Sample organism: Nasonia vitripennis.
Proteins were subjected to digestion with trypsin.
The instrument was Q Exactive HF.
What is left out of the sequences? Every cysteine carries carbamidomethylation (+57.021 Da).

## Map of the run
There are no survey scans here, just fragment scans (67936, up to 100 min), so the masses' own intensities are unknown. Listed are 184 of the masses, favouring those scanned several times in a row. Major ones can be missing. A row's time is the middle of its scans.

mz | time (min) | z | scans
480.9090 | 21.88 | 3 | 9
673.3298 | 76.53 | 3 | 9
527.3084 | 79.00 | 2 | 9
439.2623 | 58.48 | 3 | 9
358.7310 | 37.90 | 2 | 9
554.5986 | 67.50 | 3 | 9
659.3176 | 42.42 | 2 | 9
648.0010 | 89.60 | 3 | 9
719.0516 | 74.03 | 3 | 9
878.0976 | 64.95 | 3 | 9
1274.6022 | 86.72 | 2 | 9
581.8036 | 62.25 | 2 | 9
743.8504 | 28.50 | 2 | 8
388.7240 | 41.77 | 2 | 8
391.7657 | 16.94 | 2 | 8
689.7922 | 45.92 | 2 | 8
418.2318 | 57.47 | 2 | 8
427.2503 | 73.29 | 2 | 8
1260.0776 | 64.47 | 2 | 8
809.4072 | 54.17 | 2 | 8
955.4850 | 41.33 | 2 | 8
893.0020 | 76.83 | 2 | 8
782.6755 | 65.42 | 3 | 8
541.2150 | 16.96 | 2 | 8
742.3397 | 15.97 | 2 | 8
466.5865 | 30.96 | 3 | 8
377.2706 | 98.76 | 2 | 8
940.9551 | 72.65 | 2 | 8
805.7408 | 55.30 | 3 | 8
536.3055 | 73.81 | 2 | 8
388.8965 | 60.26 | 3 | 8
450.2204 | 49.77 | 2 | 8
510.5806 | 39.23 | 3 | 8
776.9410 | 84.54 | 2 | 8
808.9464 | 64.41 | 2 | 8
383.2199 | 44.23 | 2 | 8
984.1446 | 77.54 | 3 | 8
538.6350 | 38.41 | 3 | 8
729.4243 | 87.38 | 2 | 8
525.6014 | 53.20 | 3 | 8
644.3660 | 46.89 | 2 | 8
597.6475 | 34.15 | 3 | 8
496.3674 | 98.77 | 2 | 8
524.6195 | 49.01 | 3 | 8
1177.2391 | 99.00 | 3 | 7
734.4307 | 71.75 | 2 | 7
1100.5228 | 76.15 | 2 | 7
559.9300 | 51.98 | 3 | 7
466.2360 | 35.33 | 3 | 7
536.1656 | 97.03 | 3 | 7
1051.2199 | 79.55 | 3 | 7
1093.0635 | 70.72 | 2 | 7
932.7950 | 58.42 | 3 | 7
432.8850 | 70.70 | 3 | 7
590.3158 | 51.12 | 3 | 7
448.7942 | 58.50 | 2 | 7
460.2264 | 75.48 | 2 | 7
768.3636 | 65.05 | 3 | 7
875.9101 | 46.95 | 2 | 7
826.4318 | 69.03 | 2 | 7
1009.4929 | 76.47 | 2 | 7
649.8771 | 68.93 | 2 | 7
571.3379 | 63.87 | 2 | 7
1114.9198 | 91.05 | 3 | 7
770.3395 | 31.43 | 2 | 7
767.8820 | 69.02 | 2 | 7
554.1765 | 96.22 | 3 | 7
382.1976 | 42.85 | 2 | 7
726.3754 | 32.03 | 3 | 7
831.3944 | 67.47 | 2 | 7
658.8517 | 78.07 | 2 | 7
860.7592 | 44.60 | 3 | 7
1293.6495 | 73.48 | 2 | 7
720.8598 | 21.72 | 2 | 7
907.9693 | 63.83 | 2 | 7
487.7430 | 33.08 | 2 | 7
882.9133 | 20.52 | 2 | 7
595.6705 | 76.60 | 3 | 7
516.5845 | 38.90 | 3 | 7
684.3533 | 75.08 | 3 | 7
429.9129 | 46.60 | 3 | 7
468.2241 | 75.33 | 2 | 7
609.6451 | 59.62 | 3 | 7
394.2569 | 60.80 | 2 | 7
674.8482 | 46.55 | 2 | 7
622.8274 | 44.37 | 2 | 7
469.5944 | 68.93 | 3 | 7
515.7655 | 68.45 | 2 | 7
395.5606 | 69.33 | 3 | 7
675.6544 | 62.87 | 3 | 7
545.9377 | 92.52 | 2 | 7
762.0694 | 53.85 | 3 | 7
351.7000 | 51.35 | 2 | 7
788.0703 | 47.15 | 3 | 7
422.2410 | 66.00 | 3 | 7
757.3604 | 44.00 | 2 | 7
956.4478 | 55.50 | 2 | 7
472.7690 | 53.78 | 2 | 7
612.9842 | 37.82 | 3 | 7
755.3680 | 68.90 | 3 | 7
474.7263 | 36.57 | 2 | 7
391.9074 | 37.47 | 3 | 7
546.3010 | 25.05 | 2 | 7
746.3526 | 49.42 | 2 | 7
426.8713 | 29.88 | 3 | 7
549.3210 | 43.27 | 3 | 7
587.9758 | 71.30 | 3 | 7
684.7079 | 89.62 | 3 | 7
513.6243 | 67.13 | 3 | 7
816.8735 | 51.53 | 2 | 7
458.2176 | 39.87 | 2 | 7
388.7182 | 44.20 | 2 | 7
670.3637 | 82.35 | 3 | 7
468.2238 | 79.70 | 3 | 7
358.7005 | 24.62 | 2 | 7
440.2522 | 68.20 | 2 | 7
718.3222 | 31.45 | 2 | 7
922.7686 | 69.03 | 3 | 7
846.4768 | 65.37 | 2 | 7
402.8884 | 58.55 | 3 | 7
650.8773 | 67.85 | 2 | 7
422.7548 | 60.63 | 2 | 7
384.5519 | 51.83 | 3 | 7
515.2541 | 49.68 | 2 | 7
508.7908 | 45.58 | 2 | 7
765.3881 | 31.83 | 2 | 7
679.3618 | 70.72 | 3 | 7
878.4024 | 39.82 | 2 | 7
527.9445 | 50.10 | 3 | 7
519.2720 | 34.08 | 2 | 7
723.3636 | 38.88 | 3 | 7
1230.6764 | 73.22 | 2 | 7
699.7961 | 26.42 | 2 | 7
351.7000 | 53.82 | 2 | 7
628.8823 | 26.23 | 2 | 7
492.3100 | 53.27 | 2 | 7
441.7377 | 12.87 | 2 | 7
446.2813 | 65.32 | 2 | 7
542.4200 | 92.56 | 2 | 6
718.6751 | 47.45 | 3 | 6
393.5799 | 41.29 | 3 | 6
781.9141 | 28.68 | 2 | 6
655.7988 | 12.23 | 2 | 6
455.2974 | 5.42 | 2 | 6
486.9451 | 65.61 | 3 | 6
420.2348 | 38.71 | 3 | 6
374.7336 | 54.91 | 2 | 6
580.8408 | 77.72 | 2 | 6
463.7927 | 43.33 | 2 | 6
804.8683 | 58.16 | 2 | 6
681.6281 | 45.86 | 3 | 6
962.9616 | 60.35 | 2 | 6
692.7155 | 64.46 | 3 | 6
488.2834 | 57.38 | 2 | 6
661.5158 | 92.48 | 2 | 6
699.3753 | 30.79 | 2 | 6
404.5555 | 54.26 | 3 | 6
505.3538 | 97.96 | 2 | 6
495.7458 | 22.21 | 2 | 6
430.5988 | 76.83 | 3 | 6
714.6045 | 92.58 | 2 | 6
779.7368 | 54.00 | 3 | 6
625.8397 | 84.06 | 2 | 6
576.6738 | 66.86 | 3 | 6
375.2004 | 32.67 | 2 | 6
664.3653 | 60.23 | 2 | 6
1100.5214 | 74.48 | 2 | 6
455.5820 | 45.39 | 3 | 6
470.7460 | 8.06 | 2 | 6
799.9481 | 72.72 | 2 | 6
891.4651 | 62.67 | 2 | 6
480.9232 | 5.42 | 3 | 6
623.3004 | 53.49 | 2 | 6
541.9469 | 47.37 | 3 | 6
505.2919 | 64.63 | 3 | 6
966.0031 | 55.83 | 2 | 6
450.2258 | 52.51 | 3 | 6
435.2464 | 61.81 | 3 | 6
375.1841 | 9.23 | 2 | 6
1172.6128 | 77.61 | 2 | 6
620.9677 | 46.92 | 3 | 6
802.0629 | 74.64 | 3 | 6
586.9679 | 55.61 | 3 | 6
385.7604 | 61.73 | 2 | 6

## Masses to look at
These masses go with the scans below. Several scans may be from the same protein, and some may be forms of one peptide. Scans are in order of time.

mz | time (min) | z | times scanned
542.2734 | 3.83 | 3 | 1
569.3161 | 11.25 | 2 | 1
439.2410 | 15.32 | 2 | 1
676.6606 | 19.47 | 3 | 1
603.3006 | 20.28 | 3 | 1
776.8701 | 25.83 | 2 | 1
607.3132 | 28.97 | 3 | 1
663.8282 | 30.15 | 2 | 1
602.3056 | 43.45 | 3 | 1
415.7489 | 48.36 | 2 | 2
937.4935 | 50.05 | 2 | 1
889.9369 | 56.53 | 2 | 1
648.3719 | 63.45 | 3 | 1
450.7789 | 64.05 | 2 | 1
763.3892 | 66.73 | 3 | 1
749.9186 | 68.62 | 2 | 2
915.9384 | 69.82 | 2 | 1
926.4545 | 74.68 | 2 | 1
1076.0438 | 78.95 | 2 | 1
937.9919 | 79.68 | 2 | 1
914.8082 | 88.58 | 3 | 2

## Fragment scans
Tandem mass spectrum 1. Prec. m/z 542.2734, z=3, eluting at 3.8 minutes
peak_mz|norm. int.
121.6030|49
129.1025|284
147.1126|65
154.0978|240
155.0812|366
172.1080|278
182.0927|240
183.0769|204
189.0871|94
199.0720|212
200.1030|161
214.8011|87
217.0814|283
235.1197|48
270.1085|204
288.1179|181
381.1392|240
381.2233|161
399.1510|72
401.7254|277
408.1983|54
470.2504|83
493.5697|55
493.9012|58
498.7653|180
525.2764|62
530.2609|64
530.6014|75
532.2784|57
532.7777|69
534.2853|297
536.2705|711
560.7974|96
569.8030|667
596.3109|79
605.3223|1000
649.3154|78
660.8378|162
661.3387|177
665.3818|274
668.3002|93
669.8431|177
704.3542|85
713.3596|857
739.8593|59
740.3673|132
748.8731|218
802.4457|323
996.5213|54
ID: QASEAAAGHHQRPHK
Chance of being right: 0.99
Other candidates: none close
Source protein: Apical junction molecule ajm1 alpha/beta domain-containing protein (A0A7M7Q0J6)
Matched peaks: 129.1025 [y1-H2O], 147.1126 [y1], 172.1080 [a2], 182.0927 [b2-H2O], 183.0769 [b2-NH3], 189.0871 [internal SE-CO], 199.0720 [internal SE-H2O], 200.1030 [b2], 217.0814 [internal SE], 235.1197 [internal PH], 270.1085 [b3-NH3], 288.1179 [internal ASE], 381.2233 [y3], 399.1510 [b4-NH3], 401.7254 [y6++], 470.2504 [y7++], 498.7653 [y8++], 534.2853 [y9++], 536.2705 [prec-H2O+++], 569.8030 [y10++], 605.3223 [y11++], 660.8378 [y12-H2O++], 661.3387 [y12-NH3++], 665.3818 [y5], 668.3002 [b8-H2O], 669.8431 [y12++], 704.3542 [y13-H2O++], 713.3596 [y13++], 739.8593 [b14++], 740.3673 [y14-NH3++], 748.8731 [y14++], 802.4457 [y6], 996.5213 [y8]

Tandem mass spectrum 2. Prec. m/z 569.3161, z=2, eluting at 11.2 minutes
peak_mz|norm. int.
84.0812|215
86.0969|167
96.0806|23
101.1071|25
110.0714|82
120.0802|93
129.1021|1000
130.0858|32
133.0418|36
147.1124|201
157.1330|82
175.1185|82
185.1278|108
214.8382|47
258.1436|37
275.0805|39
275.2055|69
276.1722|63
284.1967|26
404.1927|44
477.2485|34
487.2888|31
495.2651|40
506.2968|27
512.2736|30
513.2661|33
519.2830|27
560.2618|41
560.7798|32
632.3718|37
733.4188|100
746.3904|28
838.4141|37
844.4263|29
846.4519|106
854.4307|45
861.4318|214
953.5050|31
ID: LAVTEHPDKK
Chance of being right: 0.99
Other candidates: none close
Source protein: DnaJ homolog subfamily C member 10 (A0A7M7G7L2)
Matched peaks: 84.0812 [Imm-K-NH3], 86.0969 [Imm-L/I], 101.1071 [Imm-K], 110.0714 [Imm-H], 129.1021 [y1-H2O], 130.0858 [y1-NH3], 147.1124 [y1], 157.1330 [a2], 185.1278 [b2], 275.2055 [y2], 284.1967 [b3], 477.2485 [y8++], 487.2888 [y4], 854.4307 [y7], 953.5050 [y8]

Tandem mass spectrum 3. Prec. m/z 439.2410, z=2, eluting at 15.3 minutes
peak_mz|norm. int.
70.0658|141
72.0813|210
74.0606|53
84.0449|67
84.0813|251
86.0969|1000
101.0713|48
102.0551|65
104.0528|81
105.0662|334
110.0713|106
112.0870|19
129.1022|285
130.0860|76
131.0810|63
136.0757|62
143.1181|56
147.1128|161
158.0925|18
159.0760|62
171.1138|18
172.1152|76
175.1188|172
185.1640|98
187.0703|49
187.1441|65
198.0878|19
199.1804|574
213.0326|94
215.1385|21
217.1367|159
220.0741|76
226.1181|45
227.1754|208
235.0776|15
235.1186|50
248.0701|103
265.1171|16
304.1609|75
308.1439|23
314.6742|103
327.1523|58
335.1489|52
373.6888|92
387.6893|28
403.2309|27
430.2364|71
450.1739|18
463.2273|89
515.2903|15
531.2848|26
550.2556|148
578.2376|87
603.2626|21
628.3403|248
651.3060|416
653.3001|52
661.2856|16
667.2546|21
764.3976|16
ID: LLTSSSNR
Chance of being right: 0.99
Other candidates: none close
Source protein: Intersectin-1 (A0A7M7IV26)
Matched peaks: 74.0606 [Imm-T], 86.0969 [Imm-L/I], 112.0870 [Imm-R-NH3], 158.0925 [y1-NH3], 175.1188 [y1], 187.1441 [internal LT-CO], 199.1804 [a2], 215.1385 [internal LT], 227.1754 [b2], 373.6888 [y7-H2O++], 430.2364 [prec-H2O++], 463.2273 [y4], 550.2556 [y5], 651.3060 [y6], 764.3976 [y7]

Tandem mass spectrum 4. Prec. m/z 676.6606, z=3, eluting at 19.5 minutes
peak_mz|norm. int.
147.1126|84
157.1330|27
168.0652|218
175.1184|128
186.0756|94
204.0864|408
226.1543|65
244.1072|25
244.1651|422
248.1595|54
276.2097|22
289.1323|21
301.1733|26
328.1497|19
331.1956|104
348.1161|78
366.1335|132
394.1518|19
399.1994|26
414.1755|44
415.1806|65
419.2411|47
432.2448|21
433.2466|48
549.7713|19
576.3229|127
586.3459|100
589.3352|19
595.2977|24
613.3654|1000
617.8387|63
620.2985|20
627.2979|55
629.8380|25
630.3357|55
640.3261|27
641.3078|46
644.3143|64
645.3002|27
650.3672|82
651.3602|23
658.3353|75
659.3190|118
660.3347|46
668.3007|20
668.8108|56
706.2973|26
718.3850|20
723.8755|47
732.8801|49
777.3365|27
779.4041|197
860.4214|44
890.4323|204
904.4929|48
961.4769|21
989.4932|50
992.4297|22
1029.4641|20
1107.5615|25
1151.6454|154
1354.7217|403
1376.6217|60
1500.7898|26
ID: TFNIKNDFTASEEEQVR
Chance of being right: 0.90
Other candidates: none close
Source protein: S-phase kinase-associated protein 1 (A0A7M7R125)
Matched peaks: 175.1184 [y1], 586.3459 [b5-H2O], 620.2985 [b11++], 660.3347 [y5], 718.3850 [b6], 890.4323 [y15++]

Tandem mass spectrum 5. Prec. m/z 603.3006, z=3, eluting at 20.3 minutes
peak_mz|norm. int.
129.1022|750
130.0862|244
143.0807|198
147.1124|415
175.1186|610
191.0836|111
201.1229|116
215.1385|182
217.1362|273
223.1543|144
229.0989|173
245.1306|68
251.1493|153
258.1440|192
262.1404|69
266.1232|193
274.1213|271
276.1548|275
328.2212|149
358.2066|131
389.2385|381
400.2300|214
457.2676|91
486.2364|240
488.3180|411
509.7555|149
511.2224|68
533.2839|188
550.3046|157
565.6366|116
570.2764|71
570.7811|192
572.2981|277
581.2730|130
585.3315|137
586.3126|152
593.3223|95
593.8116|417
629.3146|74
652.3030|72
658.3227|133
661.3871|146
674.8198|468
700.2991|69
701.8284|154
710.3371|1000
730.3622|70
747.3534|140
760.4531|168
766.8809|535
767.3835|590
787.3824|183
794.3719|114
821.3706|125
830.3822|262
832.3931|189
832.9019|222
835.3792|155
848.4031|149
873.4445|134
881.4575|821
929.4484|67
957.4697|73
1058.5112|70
ID: AAMLASQDHPQQQPQR picked at isotope +2
Chance of being right: 0.99
Other candidates: none close
Source protein: Apical junction molecule ajm1 alpha/beta domain-containing protein (A0A7M7Q0J6)
Matched peaks: 143.0807 [b2], 175.1186 [y1], 274.1213 [b3], 400.2300 [y3], 674.8198 [y11++], 701.8284 [y12-NH3++], 710.3371 [y12++], 766.8809 [y13++], 767.3835 [y6-NH3], 832.3931 [y14++], 832.9019 [y14++ isotope], 881.4575 [y7]

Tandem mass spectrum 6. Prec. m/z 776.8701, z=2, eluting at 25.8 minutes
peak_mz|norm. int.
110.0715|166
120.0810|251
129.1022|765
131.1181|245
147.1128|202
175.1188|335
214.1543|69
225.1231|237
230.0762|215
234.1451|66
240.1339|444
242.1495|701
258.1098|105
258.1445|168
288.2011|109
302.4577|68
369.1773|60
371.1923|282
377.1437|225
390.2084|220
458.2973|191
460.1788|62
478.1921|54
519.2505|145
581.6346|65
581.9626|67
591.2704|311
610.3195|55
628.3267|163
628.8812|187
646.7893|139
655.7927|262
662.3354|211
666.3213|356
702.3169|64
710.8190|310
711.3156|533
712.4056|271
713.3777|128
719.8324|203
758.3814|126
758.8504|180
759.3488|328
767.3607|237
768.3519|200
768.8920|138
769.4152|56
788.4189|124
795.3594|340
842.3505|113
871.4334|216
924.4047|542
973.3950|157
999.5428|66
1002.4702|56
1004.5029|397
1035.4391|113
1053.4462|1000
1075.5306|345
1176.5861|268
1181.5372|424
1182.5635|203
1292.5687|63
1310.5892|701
ID: NDFTASEEEQVRK
Chance of being right: 0.90
Other candidates: none close
Source protein: S-phase kinase-associated protein 1 (A0A7M7R125)
Matched peaks: 120.0810 [Imm-F], 129.1022 [y1-H2O], 147.1128 [y1], 230.0762 [b2], 377.1437 [b3], 460.1788 [b4-H2O], 478.1921 [b4], 662.3354 [y11++], 719.8324 [y12++], 768.3519 [prec-NH3++], 788.4189 [y6], 1004.5029 [y8], 1075.5306 [y9], 1176.5861 [y10]
Apparently also in the isolation window: IQEKEEEFENTR/2 at m/z 776.37, with 175.1188 [y1], 242.1495 [b2], 371.1923 [b3], 390.2084 [y3], 519.2505 [y4], 628.3267 [b5], 666.3213 [y5], 795.3594 [y6], 924.4047 [y7], 1053.4462 [y8], 1181.5372 [y9], 1310.5892 [y10]

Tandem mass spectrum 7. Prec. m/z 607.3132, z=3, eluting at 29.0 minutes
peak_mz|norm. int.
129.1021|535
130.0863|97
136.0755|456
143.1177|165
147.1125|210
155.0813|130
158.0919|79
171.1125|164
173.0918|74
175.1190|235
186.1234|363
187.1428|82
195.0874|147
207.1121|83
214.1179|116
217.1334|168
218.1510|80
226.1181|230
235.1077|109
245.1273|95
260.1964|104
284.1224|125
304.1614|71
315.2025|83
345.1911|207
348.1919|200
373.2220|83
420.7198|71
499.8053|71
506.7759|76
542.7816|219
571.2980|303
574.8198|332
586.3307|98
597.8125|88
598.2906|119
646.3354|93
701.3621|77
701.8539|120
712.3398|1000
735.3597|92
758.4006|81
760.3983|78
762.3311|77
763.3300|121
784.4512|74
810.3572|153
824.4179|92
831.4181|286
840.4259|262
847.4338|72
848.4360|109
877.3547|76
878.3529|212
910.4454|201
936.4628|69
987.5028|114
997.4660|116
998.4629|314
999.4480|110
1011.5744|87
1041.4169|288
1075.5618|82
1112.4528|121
ID: ATEVQFANKPSVSNEAK
Chance of being right: 0.90
Other candidates: none close
Source protein: non-specific serine/threonine protein kinase (A0A7M7TE34)
Matched peaks: 129.1021 [y1-H2O], 130.0863 [y1-NH3], 147.1125 [y1], 155.0813 [b2-H2O], 173.0918 [b2], 218.1510 [y2], 284.1224 [b3-H2O], 646.3354 [y12++], 701.3621 [y13-H2O++], 701.8539 [y13-NH3++], 824.4179 [y15++], 831.4181 [y8]

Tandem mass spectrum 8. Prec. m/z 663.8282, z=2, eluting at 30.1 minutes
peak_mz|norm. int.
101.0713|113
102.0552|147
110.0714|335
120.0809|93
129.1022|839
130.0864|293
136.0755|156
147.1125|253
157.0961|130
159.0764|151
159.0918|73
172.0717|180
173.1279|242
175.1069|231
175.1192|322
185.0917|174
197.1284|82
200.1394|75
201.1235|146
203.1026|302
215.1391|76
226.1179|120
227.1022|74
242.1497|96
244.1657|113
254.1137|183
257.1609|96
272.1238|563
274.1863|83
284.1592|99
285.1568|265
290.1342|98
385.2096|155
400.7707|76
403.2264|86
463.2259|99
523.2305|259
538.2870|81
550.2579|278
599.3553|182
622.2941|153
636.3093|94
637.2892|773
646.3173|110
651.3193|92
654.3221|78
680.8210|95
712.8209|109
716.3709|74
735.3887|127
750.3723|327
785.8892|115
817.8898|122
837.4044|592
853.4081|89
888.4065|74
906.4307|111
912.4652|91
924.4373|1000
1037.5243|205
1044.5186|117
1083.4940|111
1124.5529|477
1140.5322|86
ID: TTSLSSLSSSSNR
Chance of being right: 0.99
Other candidates: none close
Source protein: Apical junction molecule ajm1 alpha/beta domain-containing protein (A0A7M7Q0J6)
Matched peaks: 173.1279 [internal SL-CO], 175.1069 [a2], 175.1192 [y1], 185.0917 [b2-H2O], 201.1235 [internal SL], 203.1026 [b2], 272.1238 [b3-H2O], 290.1342 [b3], 385.2096 [b4-H2O], 463.2259 [y4], 550.2579 [y5], 637.2892 [y6], 750.3723 [y7], 837.4044 [y8], 906.4307 [y9-H2O], 924.4373 [y9], 1037.5243 [y10], 1124.5529 [y11]

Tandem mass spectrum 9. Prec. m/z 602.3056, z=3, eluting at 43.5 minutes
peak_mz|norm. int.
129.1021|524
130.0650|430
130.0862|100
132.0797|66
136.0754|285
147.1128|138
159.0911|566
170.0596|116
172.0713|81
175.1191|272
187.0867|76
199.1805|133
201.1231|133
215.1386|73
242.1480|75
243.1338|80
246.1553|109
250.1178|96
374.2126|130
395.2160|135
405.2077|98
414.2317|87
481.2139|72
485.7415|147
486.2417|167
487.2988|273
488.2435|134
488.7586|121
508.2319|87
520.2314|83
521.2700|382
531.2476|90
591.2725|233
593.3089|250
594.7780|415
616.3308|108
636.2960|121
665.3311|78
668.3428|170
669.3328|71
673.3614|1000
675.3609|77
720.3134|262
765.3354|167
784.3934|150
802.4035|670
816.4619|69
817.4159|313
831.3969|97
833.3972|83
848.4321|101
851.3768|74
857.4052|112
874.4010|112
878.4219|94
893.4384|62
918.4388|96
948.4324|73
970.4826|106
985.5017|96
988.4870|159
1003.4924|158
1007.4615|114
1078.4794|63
ID: KKTESGWWEGELQAR
Chance of being right: 0.99
Other candidates: none close
Source protein: Intersectin-1 (A0A7M7IV26)
Matched peaks: 129.1021 [b2++], 159.0911 [Imm-W], 175.1191 [y1], 215.1386 [internal EL-CO], 242.1480 [internal LQ], 243.1338 [internal EL], 246.1553 [y2], 374.2126 [y3], 485.7415 [y8-H2O++], 486.2417 [y8-NH3++], 487.2988 [y4], 616.3308 [y5], 673.3614 [y6], 784.3934 [y7-H2O], 802.4035 [y7], 817.4159 [b7], 970.4826 [y8-H2O], 985.5017 [b8-H2O], 988.4870 [y8], 1003.4924 [b8]
Apparently also in the isolation window: NGNSYFPNYK/2 at m/z 602.27, with 147.1128 [y1], 172.0713 [b2], 521.2700 [y4], 668.3428 [y5], 831.3969 [y6], 918.4388 [y7]

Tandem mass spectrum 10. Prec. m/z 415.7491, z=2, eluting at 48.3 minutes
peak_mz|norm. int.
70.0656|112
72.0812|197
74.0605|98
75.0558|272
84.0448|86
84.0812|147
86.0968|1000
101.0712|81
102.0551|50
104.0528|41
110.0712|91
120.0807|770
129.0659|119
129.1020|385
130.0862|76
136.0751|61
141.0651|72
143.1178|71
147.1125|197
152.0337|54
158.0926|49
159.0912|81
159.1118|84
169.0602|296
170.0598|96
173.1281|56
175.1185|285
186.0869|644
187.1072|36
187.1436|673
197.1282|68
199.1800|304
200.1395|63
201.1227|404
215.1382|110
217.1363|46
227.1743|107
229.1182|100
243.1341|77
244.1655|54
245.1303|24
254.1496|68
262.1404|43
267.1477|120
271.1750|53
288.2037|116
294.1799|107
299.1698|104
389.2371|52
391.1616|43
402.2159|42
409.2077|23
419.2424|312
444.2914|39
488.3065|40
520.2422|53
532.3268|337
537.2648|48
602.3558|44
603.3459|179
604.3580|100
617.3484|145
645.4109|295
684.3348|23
ID: GQLIMIR
Chance of being right: 0.98
Other candidates: none close
Source protein: Intersectin-1 (A0A7M7IV26)
Matched peaks: 84.0448 [Imm-Q-NH3], 86.0968 [Imm-L/I], 101.0712 [Imm-Q], 104.0528 [Imm-M], 158.0926 [a2], 169.0602 [b2-NH3], 175.1185 [y1], 186.0869 [b2], 271.1750 [a3], 288.2037 [y2], 299.1698 [b3], 402.2159 [y3-NH3], 419.2424 [y3], 532.3268 [y4], 645.4109 [y5]

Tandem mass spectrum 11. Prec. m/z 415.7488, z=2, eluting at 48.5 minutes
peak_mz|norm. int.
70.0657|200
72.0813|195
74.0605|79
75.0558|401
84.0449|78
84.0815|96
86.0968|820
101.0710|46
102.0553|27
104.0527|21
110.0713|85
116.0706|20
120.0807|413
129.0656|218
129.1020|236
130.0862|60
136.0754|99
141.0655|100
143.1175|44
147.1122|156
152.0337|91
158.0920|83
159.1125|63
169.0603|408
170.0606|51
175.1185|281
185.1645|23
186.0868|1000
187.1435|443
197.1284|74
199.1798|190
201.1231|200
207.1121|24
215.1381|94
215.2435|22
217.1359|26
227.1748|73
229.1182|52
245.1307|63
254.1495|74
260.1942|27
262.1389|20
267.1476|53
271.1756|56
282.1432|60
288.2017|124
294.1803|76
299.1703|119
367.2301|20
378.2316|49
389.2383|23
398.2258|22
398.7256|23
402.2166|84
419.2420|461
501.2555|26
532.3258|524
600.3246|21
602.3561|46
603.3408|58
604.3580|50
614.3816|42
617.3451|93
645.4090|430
The same precursor as scan 10 and at about the same time. Shared peaks include that scan's b2, b3, y1, y2, y3, y4 and y5.
ID: GQLIMIR
Chance of being right: 0.99
Other candidates: none close
Source protein: Intersectin-1 (A0A7M7IV26)
Matched peaks: 84.0449 [Imm-Q-NH3], 86.0968 [Imm-L/I], 101.0710 [Imm-Q], 104.0527 [Imm-M], 158.0920 [a2], 169.0603 [b2-NH3], 175.1185 [y1], 186.0868 [b2], 199.1798 [internal LI-CO], 217.1359 [internal IM-CO], 227.1748 [internal LI], 245.1307 [internal IM], 271.1756 [a3], 282.1432 [b3-NH3], 288.2017 [y2], 299.1703 [b3], 402.2166 [y3-NH3], 419.2420 [y3], 532.3258 [y4], 645.4090 [y5]

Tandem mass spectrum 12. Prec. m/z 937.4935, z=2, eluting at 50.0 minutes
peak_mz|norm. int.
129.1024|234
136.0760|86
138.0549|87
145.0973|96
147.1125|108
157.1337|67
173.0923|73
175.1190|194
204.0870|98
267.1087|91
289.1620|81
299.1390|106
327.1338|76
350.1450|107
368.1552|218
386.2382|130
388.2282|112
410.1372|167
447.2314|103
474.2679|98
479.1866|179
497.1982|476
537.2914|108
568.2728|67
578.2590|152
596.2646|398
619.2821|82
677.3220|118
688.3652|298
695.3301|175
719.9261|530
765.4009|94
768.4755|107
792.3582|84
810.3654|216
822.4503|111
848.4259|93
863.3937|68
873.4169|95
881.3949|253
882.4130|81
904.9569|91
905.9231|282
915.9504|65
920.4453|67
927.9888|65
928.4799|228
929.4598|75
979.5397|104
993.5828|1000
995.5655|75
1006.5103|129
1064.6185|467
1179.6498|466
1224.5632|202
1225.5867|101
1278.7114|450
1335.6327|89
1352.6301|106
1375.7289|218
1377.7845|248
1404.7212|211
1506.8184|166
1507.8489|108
ID: ETHEVVDAPGAGPLIVNR
Chance of being right: 0.99
Other candidates: none close
Source protein: ATP-binding cassette sub-family B member 6 (A0A7M7QZ49)
Matched peaks: 175.1190 [y1], 267.1087 [internal HE], 289.1620 [y2], 350.1450 [b3-H2O], 368.1552 [b3], 388.2282 [y3], 479.1866 [b4-H2O], 497.1982 [b4], 568.2728 [a5], 578.2590 [b5-H2O], 596.2646 [b5], 677.3220 [b6-H2O], 695.3301 [b6], 768.4755 [y7], 792.3582 [b7-H2O], 810.3654 [b7], 822.4503 [y16++], 863.3937 [b8-H2O], 881.3949 [b8], 928.4799 [prec-H2O++], 993.5828 [y10], 1064.6185 [y11], 1179.6498 [y12], 1278.7114 [y13], 1377.7845 [y14], 1506.8184 [y15]

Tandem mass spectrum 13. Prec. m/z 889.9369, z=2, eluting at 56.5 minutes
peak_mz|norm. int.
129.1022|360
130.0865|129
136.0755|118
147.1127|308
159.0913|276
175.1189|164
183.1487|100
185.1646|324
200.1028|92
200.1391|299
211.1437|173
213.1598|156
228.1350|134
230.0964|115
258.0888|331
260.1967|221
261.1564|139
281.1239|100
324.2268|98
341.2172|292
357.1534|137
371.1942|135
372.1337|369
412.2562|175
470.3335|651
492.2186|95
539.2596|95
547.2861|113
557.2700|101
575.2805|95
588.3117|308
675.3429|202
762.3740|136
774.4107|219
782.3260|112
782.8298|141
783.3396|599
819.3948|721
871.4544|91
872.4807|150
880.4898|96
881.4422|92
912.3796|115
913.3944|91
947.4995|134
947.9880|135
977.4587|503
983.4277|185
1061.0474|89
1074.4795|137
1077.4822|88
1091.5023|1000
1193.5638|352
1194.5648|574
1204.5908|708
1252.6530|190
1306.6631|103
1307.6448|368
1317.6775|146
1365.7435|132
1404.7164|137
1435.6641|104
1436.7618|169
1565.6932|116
ID: WSTSLLNSAGSSPASSAR
Chance of being right: 0.99
Other candidates: none close
Source protein: Apical junction molecule ajm1 alpha/beta domain-containing protein (A0A7M7Q0J6)
Matched peaks: 159.0913 [Imm-W], 175.1189 [y1], 357.1534 [b3-H2O], 547.2861 [a5], 557.2700 [b5-H2O], 575.2805 [b5], 588.3117 [y6], 675.3429 [y7], 762.3740 [y8], 819.3948 [y9], 977.4587 [y11], 1074.4795 [y12-NH3], 1091.5023 [y12], 1204.5908 [y13], 1317.6775 [y14], 1404.7164 [y15]
Apparently also in the isolation window: LVQALCNEHQIPLIK/2 at m/z 888.50, with 147.1127 [y1], 213.1598 [b2], 260.1967 [y2], 341.2172 [b3], 412.2562 [b4], 470.3335 [y4], 1306.6631 [b11]

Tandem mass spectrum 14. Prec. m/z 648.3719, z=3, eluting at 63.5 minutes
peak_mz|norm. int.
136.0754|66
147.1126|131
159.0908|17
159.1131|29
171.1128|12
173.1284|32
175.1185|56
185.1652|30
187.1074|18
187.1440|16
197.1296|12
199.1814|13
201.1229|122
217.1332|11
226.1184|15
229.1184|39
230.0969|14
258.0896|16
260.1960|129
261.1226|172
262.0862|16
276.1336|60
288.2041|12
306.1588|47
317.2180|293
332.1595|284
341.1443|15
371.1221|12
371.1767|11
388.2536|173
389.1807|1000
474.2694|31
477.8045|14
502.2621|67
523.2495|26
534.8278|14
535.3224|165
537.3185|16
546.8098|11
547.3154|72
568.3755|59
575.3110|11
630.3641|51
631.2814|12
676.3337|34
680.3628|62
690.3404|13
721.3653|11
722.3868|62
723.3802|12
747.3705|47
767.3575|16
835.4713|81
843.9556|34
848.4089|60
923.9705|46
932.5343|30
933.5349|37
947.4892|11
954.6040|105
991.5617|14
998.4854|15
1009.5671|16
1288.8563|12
ID: KAIGVVPQDTVLFNNSIK
Chance of being right: 0.85
Other candidates: anything else - 0.15
Source protein: ATP-binding cassette sub-family B member 6 (A0A7M7QZ49)
Matched peaks: 147.1126 [y1], 260.1960 [y2], 568.3755 [b6], 575.3110 [y5], 722.3868 [y6], 835.4713 [y7], 991.5617 [b10-H2O], 1009.5671 [b10]

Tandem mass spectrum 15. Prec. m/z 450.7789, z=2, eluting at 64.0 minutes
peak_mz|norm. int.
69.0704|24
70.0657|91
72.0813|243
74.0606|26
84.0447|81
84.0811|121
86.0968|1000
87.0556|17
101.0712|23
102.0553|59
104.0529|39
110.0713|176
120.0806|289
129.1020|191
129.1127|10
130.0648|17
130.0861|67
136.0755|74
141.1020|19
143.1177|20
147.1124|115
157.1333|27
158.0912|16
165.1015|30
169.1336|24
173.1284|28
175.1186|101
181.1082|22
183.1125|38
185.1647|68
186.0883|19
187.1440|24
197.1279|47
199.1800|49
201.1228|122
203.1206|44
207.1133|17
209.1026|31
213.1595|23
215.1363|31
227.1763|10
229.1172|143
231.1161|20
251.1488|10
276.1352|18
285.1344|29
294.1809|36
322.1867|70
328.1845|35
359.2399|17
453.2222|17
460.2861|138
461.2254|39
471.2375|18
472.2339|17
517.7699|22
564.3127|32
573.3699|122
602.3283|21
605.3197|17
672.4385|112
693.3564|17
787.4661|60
ID: IDVLTLAR
Chance of being right: 0.99
Other candidates: none close
Source protein: non-specific serine/threonine protein kinase (A0A7M7TE34)
Matched peaks: 72.0813 [Imm-V], 74.0606 [Imm-T], 86.0968 [Imm-L/I], 129.1127 [Imm-R], 158.0912 [y1-NH3], 175.1186 [y1], 185.1647 [internal VL-CO], 187.1440 [internal LT-CO], 197.1279 [internal LT-H2O], 201.1228 [a2], 213.1595 [internal VL], 215.1363 [internal LT], 229.1172 [b2], 328.1845 [b3], 359.2399 [y3], 460.2861 [y4], 573.3699 [y5], 672.4385 [y6], 787.4661 [y7]

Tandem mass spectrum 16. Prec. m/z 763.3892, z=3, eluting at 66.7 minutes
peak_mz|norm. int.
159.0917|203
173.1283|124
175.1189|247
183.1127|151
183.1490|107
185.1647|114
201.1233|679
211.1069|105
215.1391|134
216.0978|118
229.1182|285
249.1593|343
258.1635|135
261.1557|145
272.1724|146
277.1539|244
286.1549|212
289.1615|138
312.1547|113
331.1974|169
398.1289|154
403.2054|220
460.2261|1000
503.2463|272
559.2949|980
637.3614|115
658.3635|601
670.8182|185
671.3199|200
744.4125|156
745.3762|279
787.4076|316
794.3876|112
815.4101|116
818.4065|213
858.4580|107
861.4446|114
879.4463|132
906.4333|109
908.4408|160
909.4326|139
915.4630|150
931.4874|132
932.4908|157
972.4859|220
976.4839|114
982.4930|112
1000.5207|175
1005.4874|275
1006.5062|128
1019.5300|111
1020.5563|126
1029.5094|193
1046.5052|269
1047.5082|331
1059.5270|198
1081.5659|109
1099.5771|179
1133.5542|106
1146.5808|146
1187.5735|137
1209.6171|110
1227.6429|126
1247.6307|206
ID: EVTSAIVHYVQSGQEVVGGGGGR picked at isotope +2
Chance of being right: 0.99
Other candidates: none close
Source protein: Apical junction molecule ajm1 alpha/beta domain-containing protein (A0A7M7Q0J6)
Matched peaks: 175.1189 [y1], 201.1233 [a2], 211.1069 [b2-H2O], 216.0978 [internal QS], 229.1182 [b2], 289.1615 [y3], 312.1547 [b3-H2O], 403.2054 [y5], 460.2261 [y6], 559.2949 [y7], 658.3635 [y8], 787.4076 [y9], 915.4630 [y10], 972.4859 [y11], 982.4930 [b9-H2O], 1047.5082 [b22-H2O++], 1059.5270 [y12], 1081.5659 [b10-H2O], 1099.5771 [b10], 1187.5735 [y13], 1209.6171 [b11-H2O], 1227.6429 [b11]

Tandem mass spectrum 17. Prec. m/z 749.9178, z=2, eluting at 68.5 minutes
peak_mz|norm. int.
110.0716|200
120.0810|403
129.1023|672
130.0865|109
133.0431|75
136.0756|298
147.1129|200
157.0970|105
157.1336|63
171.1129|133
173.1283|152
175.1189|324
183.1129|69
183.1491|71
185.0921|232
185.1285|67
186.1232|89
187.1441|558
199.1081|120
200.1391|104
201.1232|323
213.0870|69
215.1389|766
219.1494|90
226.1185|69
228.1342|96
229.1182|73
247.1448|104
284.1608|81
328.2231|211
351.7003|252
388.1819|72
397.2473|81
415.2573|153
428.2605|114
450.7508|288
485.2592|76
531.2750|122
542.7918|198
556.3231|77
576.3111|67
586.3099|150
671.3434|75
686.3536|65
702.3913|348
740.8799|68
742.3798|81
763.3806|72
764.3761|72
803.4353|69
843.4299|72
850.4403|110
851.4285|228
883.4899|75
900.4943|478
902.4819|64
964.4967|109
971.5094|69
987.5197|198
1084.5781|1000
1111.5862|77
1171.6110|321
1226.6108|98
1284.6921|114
ID: TLLSPSPTPPVFSR
Chance of being right: 0.99
Other candidates: none close
Source protein: Apical junction molecule ajm1 alpha/beta domain-containing protein (A0A7M7Q0J6)
Matched peaks: 120.0810 [Imm-F], 157.0970 [internal SP-CO], 171.1129 [internal PT-CO], 173.1283 [internal LS-CO], 175.1189 [y1], 183.1129 [internal LS-H2O], 185.0921 [internal SP], 187.1441 [a2], 199.1081 [internal PT], 201.1232 [internal LS], 215.1389 [b2], 219.1494 [internal VF-CO], 247.1448 [internal VF], 328.2231 [b3], 397.2473 [b4-H2O], 415.2573 [b4], 450.7508 [y8++], 485.2592 [y9-H2O++], 542.7918 [y10++], 586.3099 [y11++], 702.3913 [y6], 803.4353 [y7], 900.4943 [y8], 987.5197 [y9], 1084.5781 [y10], 1171.6110 [y11], 1284.6921 [y12]

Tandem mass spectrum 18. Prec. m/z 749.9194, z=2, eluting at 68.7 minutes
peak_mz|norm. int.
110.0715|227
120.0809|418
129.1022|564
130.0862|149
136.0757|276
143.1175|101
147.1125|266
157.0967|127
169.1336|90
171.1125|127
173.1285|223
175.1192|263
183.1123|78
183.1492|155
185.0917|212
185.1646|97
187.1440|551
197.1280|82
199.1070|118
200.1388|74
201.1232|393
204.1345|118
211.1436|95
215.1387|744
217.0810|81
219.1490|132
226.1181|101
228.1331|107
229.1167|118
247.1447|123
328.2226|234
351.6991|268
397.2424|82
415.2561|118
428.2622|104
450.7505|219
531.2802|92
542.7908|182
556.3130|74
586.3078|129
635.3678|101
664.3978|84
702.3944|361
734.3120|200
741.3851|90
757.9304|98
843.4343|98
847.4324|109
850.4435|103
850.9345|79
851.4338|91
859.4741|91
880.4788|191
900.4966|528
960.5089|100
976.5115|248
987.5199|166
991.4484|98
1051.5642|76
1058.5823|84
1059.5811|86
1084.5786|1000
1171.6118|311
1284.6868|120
Same precursor as scan 17 and at about the same time. Recurring here: that scan's y8, y8++, y9, y10, y10++, y11, y11++ and y12.
ID: TLLSPSPTPPVFSR
Chance of being right: 0.99
Other candidates: none close
Source protein: Apical junction molecule ajm1 alpha/beta domain-containing protein (A0A7M7Q0J6)
Matched peaks: 120.0809 [Imm-F], 157.0967 [internal SP-CO], 171.1125 [internal PT-CO], 173.1285 [internal LS-CO], 175.1192 [y1], 183.1123 [internal LS-H2O], 185.0917 [internal SP], 187.1440 [a2], 197.1280 [b2-H2O], 199.1070 [internal PT], 201.1232 [internal LS], 215.1387 [b2], 219.1490 [internal VF-CO], 247.1447 [internal VF], 328.2226 [b3], 397.2424 [b4-H2O], 415.2561 [b4], 450.7505 [y8++], 542.7908 [y10++], 586.3078 [y11++], 702.3944 [y6], 900.4966 [y8], 987.5199 [y9], 1084.5786 [y10], 1171.6118 [y11], 1284.6868 [y12]

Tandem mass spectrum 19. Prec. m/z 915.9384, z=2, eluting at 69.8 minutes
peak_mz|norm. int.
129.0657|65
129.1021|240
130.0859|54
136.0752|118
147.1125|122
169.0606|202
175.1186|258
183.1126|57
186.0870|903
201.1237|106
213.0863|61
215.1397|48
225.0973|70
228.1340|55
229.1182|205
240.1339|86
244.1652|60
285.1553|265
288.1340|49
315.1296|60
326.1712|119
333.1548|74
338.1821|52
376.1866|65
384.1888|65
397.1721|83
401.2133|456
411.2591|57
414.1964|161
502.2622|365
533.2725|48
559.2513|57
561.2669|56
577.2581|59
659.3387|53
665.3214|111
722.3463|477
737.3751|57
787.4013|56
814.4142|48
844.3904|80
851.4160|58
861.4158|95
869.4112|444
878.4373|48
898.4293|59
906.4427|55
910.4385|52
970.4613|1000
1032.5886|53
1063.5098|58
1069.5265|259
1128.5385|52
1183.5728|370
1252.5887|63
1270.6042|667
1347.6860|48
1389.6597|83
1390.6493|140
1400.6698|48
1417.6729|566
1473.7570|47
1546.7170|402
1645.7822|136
ID: GQVEFSNVTFGYTPER
Chance of being right: 0.99
Other candidates: none close
Source protein: ATP-binding cassette sub-family B member 6 (A0A7M7QZ49)
Matched peaks: 136.0752 [Imm-Y], 169.0606 [b2-NH3], 175.1186 [y1], 183.1126 [internal VT-H2O], 186.0870 [b2], 201.1237 [internal VT], 228.1340 [internal QV], 229.1182 [internal VE], 285.1553 [b3], 376.1866 [internal VEF], 384.1888 [y3-NH3], 397.1721 [b4-NH3], 401.2133 [y3], 414.1964 [b4], 502.2622 [y4], 533.2725 [a5], 561.2669 [b5], 665.3214 [y5], 722.3463 [y6], 844.3904 [b8-NH3], 861.4158 [b8], 869.4112 [y7], 970.4613 [y8], 1069.5265 [y9], 1183.5728 [y10], 1252.5887 [y11-H2O], 1270.6042 [y11], 1417.6729 [y12], 1546.7170 [y13], 1645.7822 [y14]

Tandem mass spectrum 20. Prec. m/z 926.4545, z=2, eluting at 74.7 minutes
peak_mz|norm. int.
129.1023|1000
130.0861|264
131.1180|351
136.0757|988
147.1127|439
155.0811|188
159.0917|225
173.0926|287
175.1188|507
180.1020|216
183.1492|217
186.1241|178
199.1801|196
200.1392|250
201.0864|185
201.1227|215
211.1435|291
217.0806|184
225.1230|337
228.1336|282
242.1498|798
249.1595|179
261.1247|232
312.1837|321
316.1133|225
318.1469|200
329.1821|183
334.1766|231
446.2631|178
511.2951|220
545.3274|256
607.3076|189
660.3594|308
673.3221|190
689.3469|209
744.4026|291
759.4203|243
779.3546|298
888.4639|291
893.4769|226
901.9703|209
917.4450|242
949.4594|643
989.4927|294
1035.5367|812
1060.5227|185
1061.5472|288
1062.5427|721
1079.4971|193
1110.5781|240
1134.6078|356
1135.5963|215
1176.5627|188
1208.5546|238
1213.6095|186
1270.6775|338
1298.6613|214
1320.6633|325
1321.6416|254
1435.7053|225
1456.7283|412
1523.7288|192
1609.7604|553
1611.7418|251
ID: LQSSDGEVFEVDVDIAK picked at isotope +1
Chance of being right: 0.99
Other candidates: none close
Source protein: S-phase kinase-associated protein 1 (A0A7M7R125)
Matched peaks: 129.1023 [y1-H2O], 130.0861 [y1-NH3], 147.1127 [y1], 200.1392 [y2-H2O], 201.1227 [y2-NH3], 225.1230 [b2-NH3], 242.1498 [b2], 329.1821 [b3], 446.2631 [y4], 545.3274 [y5], 660.3594 [y6], 759.4203 [y7], 888.4639 [y8], 917.4450 [prec-NH3++], 1035.5367 [y9], 1134.6078 [y10], 1320.6633 [y12], 1435.7053 [y13], 1609.7604 [y15]

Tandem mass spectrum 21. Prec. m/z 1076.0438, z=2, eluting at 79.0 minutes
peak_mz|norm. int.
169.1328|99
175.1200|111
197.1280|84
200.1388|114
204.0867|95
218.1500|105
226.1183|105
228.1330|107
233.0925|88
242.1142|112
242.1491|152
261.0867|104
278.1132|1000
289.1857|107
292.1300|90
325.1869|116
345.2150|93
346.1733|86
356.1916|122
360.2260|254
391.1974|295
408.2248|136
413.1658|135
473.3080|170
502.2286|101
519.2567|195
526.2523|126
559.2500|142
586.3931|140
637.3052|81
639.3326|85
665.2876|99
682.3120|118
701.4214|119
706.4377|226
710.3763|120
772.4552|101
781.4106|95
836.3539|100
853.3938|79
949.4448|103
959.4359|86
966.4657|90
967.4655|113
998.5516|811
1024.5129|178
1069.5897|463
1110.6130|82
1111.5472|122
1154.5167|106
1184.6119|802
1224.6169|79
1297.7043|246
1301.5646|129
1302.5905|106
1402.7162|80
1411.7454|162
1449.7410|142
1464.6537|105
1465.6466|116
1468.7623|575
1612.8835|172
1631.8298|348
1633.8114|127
ID: YNIQYGNIDAPEADIIAAAK picked at isotope +1
Chance of being right: 0.99
Other candidates: none close
Source protein: ATP-binding cassette sub-family B member 6 (A0A7M7QZ49)
Matched peaks: 200.1388 [y2-H2O], 218.1500 [y2], 228.1330 [internal NI], 242.1491 [internal IQ], 261.0867 [b2-NH3], 278.1132 [b2], 289.1857 [y3], 292.1300 [internal QY], 356.1916 [internal NIQ], 360.2260 [y4], 391.1974 [b3], 413.1658 [internal DAPE], 473.3080 [y5], 502.2286 [b4-NH3], 519.2567 [b4], 526.2523 [internal PEADI], 586.3931 [y6], 639.3326 [internal PEADII], 665.2876 [b5-NH3], 682.3120 [b5], 701.4214 [y7], 772.4552 [y8], 836.3539 [b7-NH3], 949.4448 [b8-NH3], 966.4657 [b8], 967.4655 [b8 isotope], 998.5516 [y10], 1069.5897 [y11], 1184.6119 [y12], 1297.7043 [y13], 1411.7454 [y14], 1468.7623 [y15], 1631.8298 [y16]

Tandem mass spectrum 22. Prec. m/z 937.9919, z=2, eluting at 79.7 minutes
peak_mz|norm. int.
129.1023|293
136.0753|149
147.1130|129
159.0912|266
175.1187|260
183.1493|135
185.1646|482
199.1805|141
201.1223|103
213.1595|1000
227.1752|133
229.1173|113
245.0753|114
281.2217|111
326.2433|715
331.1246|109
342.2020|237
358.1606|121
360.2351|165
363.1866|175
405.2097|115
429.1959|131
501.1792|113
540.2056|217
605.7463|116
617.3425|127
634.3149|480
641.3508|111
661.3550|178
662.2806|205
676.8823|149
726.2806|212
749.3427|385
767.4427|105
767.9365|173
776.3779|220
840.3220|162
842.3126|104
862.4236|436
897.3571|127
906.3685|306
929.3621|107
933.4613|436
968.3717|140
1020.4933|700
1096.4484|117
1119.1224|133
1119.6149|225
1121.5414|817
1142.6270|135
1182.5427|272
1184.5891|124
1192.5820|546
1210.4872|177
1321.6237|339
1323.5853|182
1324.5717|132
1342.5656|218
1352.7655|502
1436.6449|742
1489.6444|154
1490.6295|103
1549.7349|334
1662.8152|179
ID: IVLLDEATSALDTQTER
Chance of being right: 0.99
Other candidates: none close
Source protein: ATP-binding cassette sub-family B member 6 (A0A7M7QZ49)
Matched peaks: 175.1187 [y1], 185.1646 [a2], 199.1805 [internal LL-CO], 201.1223 [internal LD-CO], 213.1595 [b2], 227.1752 [internal LL], 229.1173 [internal LD], 245.0753 [internal DE], 326.2433 [b3], 342.2020 [internal LLD], 358.1606 [internal LDE], 405.2097 [y3], 429.1959 [internal LDEA], 634.3149 [y5], 749.3427 [y6], 862.4236 [y7], 933.4613 [y8], 1020.4933 [y9], 1121.5414 [y10], 1192.5820 [y11], 1321.6237 [y12], 1436.6449 [y13], 1549.7349 [y14], 1662.8152 [y15]

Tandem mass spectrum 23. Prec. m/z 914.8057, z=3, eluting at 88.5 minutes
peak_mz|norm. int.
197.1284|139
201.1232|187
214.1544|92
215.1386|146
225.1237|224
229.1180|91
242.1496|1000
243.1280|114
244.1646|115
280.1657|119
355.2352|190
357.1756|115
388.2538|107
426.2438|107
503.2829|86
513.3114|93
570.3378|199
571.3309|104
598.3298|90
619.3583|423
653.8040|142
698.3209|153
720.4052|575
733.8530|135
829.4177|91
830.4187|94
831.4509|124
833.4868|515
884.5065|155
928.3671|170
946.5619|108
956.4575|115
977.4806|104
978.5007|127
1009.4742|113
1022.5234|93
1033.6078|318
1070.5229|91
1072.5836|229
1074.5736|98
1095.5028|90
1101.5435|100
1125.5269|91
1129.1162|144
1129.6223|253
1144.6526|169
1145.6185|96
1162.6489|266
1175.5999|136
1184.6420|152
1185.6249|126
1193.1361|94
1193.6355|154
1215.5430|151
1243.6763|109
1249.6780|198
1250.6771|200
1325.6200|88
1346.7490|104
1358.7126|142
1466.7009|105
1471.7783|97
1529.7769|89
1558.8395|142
ID: GEHETPYNPVTVAALESLLTPYLAR picked at isotope +1
Chance of being right: 0.90
Other candidates: none close
Source protein: J domain-containing protein (A0A7M7QC62)
Matched peaks: 242.1496 [internal VAA], 355.2352 [internal VAAL], 619.3583 [y5], 653.8040 [b12-H2O++], 698.3209 [b13++], 720.4052 [y6], 733.8530 [b14++], 833.4868 [y7], 928.3671 [b8], 946.5619 [y8], 1033.6078 [y9], 1101.5435 [b21-H2O++], 1144.6526 [y10-H2O], 1145.6185 [y10-NH3], 1162.6489 [y10], 1346.7490 [y12], 1466.7009 [b14]

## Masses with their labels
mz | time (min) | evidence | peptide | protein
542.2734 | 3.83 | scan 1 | QASEAAAGHHQRPHK | Apical junction molecule ajm1 alpha/beta domain-containing protein (A0A7M7Q0J6)
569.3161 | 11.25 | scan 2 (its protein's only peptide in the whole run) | LAVTEHPDKK | DnaJ homolog subfamily C member 10 (A0A7M7G7L2) (rests on one peptide)
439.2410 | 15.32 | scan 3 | LLTSSSNR | Intersectin-1 (A0A7M7IV26)
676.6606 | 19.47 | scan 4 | TFNIKNDFTASEEEQVR | S-phase kinase-associated protein 1 (A0A7M7R125)
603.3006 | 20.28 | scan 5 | AAMLASQDHPQQQPQR picked at isotope +2 | Apical junction molecule ajm1 alpha/beta domain-containing protein (A0A7M7Q0J6)
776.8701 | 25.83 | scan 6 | NDFTASEEEQVRK | S-phase kinase-associated protein 1 (A0A7M7R125)
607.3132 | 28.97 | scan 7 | ATEVQFANKPSVSNEAK | non-specific serine/threonine protein kinase (A0A7M7TE34)
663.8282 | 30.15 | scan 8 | TTSLSSLSSSSNR | Apical junction molecule ajm1 alpha/beta domain-containing protein (A0A7M7Q0J6)
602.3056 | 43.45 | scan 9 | KKTESGWWEGELQAR | Intersectin-1 (A0A7M7IV26)
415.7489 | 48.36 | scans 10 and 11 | GQLIMIR | Intersectin-1 (A0A7M7IV26)
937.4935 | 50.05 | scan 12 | ETHEVVDAPGAGPLIVNR | ATP-binding cassette sub-family B member 6 (A0A7M7QZ49)
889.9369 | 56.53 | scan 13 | WSTSLLNSAGSSPASSAR | Apical junction molecule ajm1 alpha/beta domain-containing protein (A0A7M7Q0J6)
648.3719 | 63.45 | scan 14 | KAIGVVPQDTVLFNNSIK | ATP-binding cassette sub-family B member 6 (A0A7M7QZ49)
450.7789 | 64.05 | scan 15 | IDVLTLAR | non-specific serine/threonine protein kinase (A0A7M7TE34)
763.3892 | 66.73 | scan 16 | EVTSAIVHYVQSGQEVVGGGGGR picked at isotope +2 | Apical junction molecule ajm1 alpha/beta domain-containing protein (A0A7M7Q0J6)
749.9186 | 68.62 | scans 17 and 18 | TLLSPSPTPPVFSR | Apical junction molecule ajm1 alpha/beta domain-containing protein (A0A7M7Q0J6)
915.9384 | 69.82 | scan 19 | GQVEFSNVTFGYTPER | ATP-binding cassette sub-family B member 6 (A0A7M7QZ49)
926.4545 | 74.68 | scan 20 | LQSSDGEVFEVDVDIAK picked at isotope +1 | S-phase kinase-associated protein 1 (A0A7M7R125)
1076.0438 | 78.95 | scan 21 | YNIQYGNIDAPEADIIAAAK picked at isotope +1 | ATP-binding cassette sub-family B member 6 (A0A7M7QZ49)
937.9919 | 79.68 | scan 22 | IVLLDEATSALDTQTER | ATP-binding cassette sub-family B member 6 (A0A7M7QZ49)
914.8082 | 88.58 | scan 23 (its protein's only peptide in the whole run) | GEHETPYNPVTVAALESLLTPYLAR picked at isotope +1 | J domain-containing protein (A0A7M7QC62) (rests on one peptide)

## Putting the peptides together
- Scans 1, 5, 8, 13, 16, 17 and 18: 6 peptides of Apical junction molecule ajm1 alpha/beta domain-containing protein (A0A7M7Q0J6). These scans cover residues 1356-1371, 1487-1501, 1600-1612, 1622-1653 and 1737-1759 of its 2427 residues.
- Scans 3, 9, 10 and 11: 3 peptides of Intersectin-1 (A0A7M7IV26). These scans cover residues 1191-1212 and 1228-1235 of its 1848 residues.
- Scans 4, 6 and 20: 3 peptides of S-phase kinase-associated protein 1 (A0A7M7R125). These scans cover residues 10-26 and 141-158 of its 166 residues.
- Scans 7 and 15: 2 peptides of non-specific serine/threonine protein kinase (A0A7M7TE34). These scans cover residues 870-886 and 901-908 of its 960 residues.
- Scans 12, 14, 19, 21 and 22: 5 peptides of ATP-binding cassette sub-family B member 6 (A0A7M7QZ49). These scans cover residues 565-598, 659-696 and 742-758 of its 844 residues.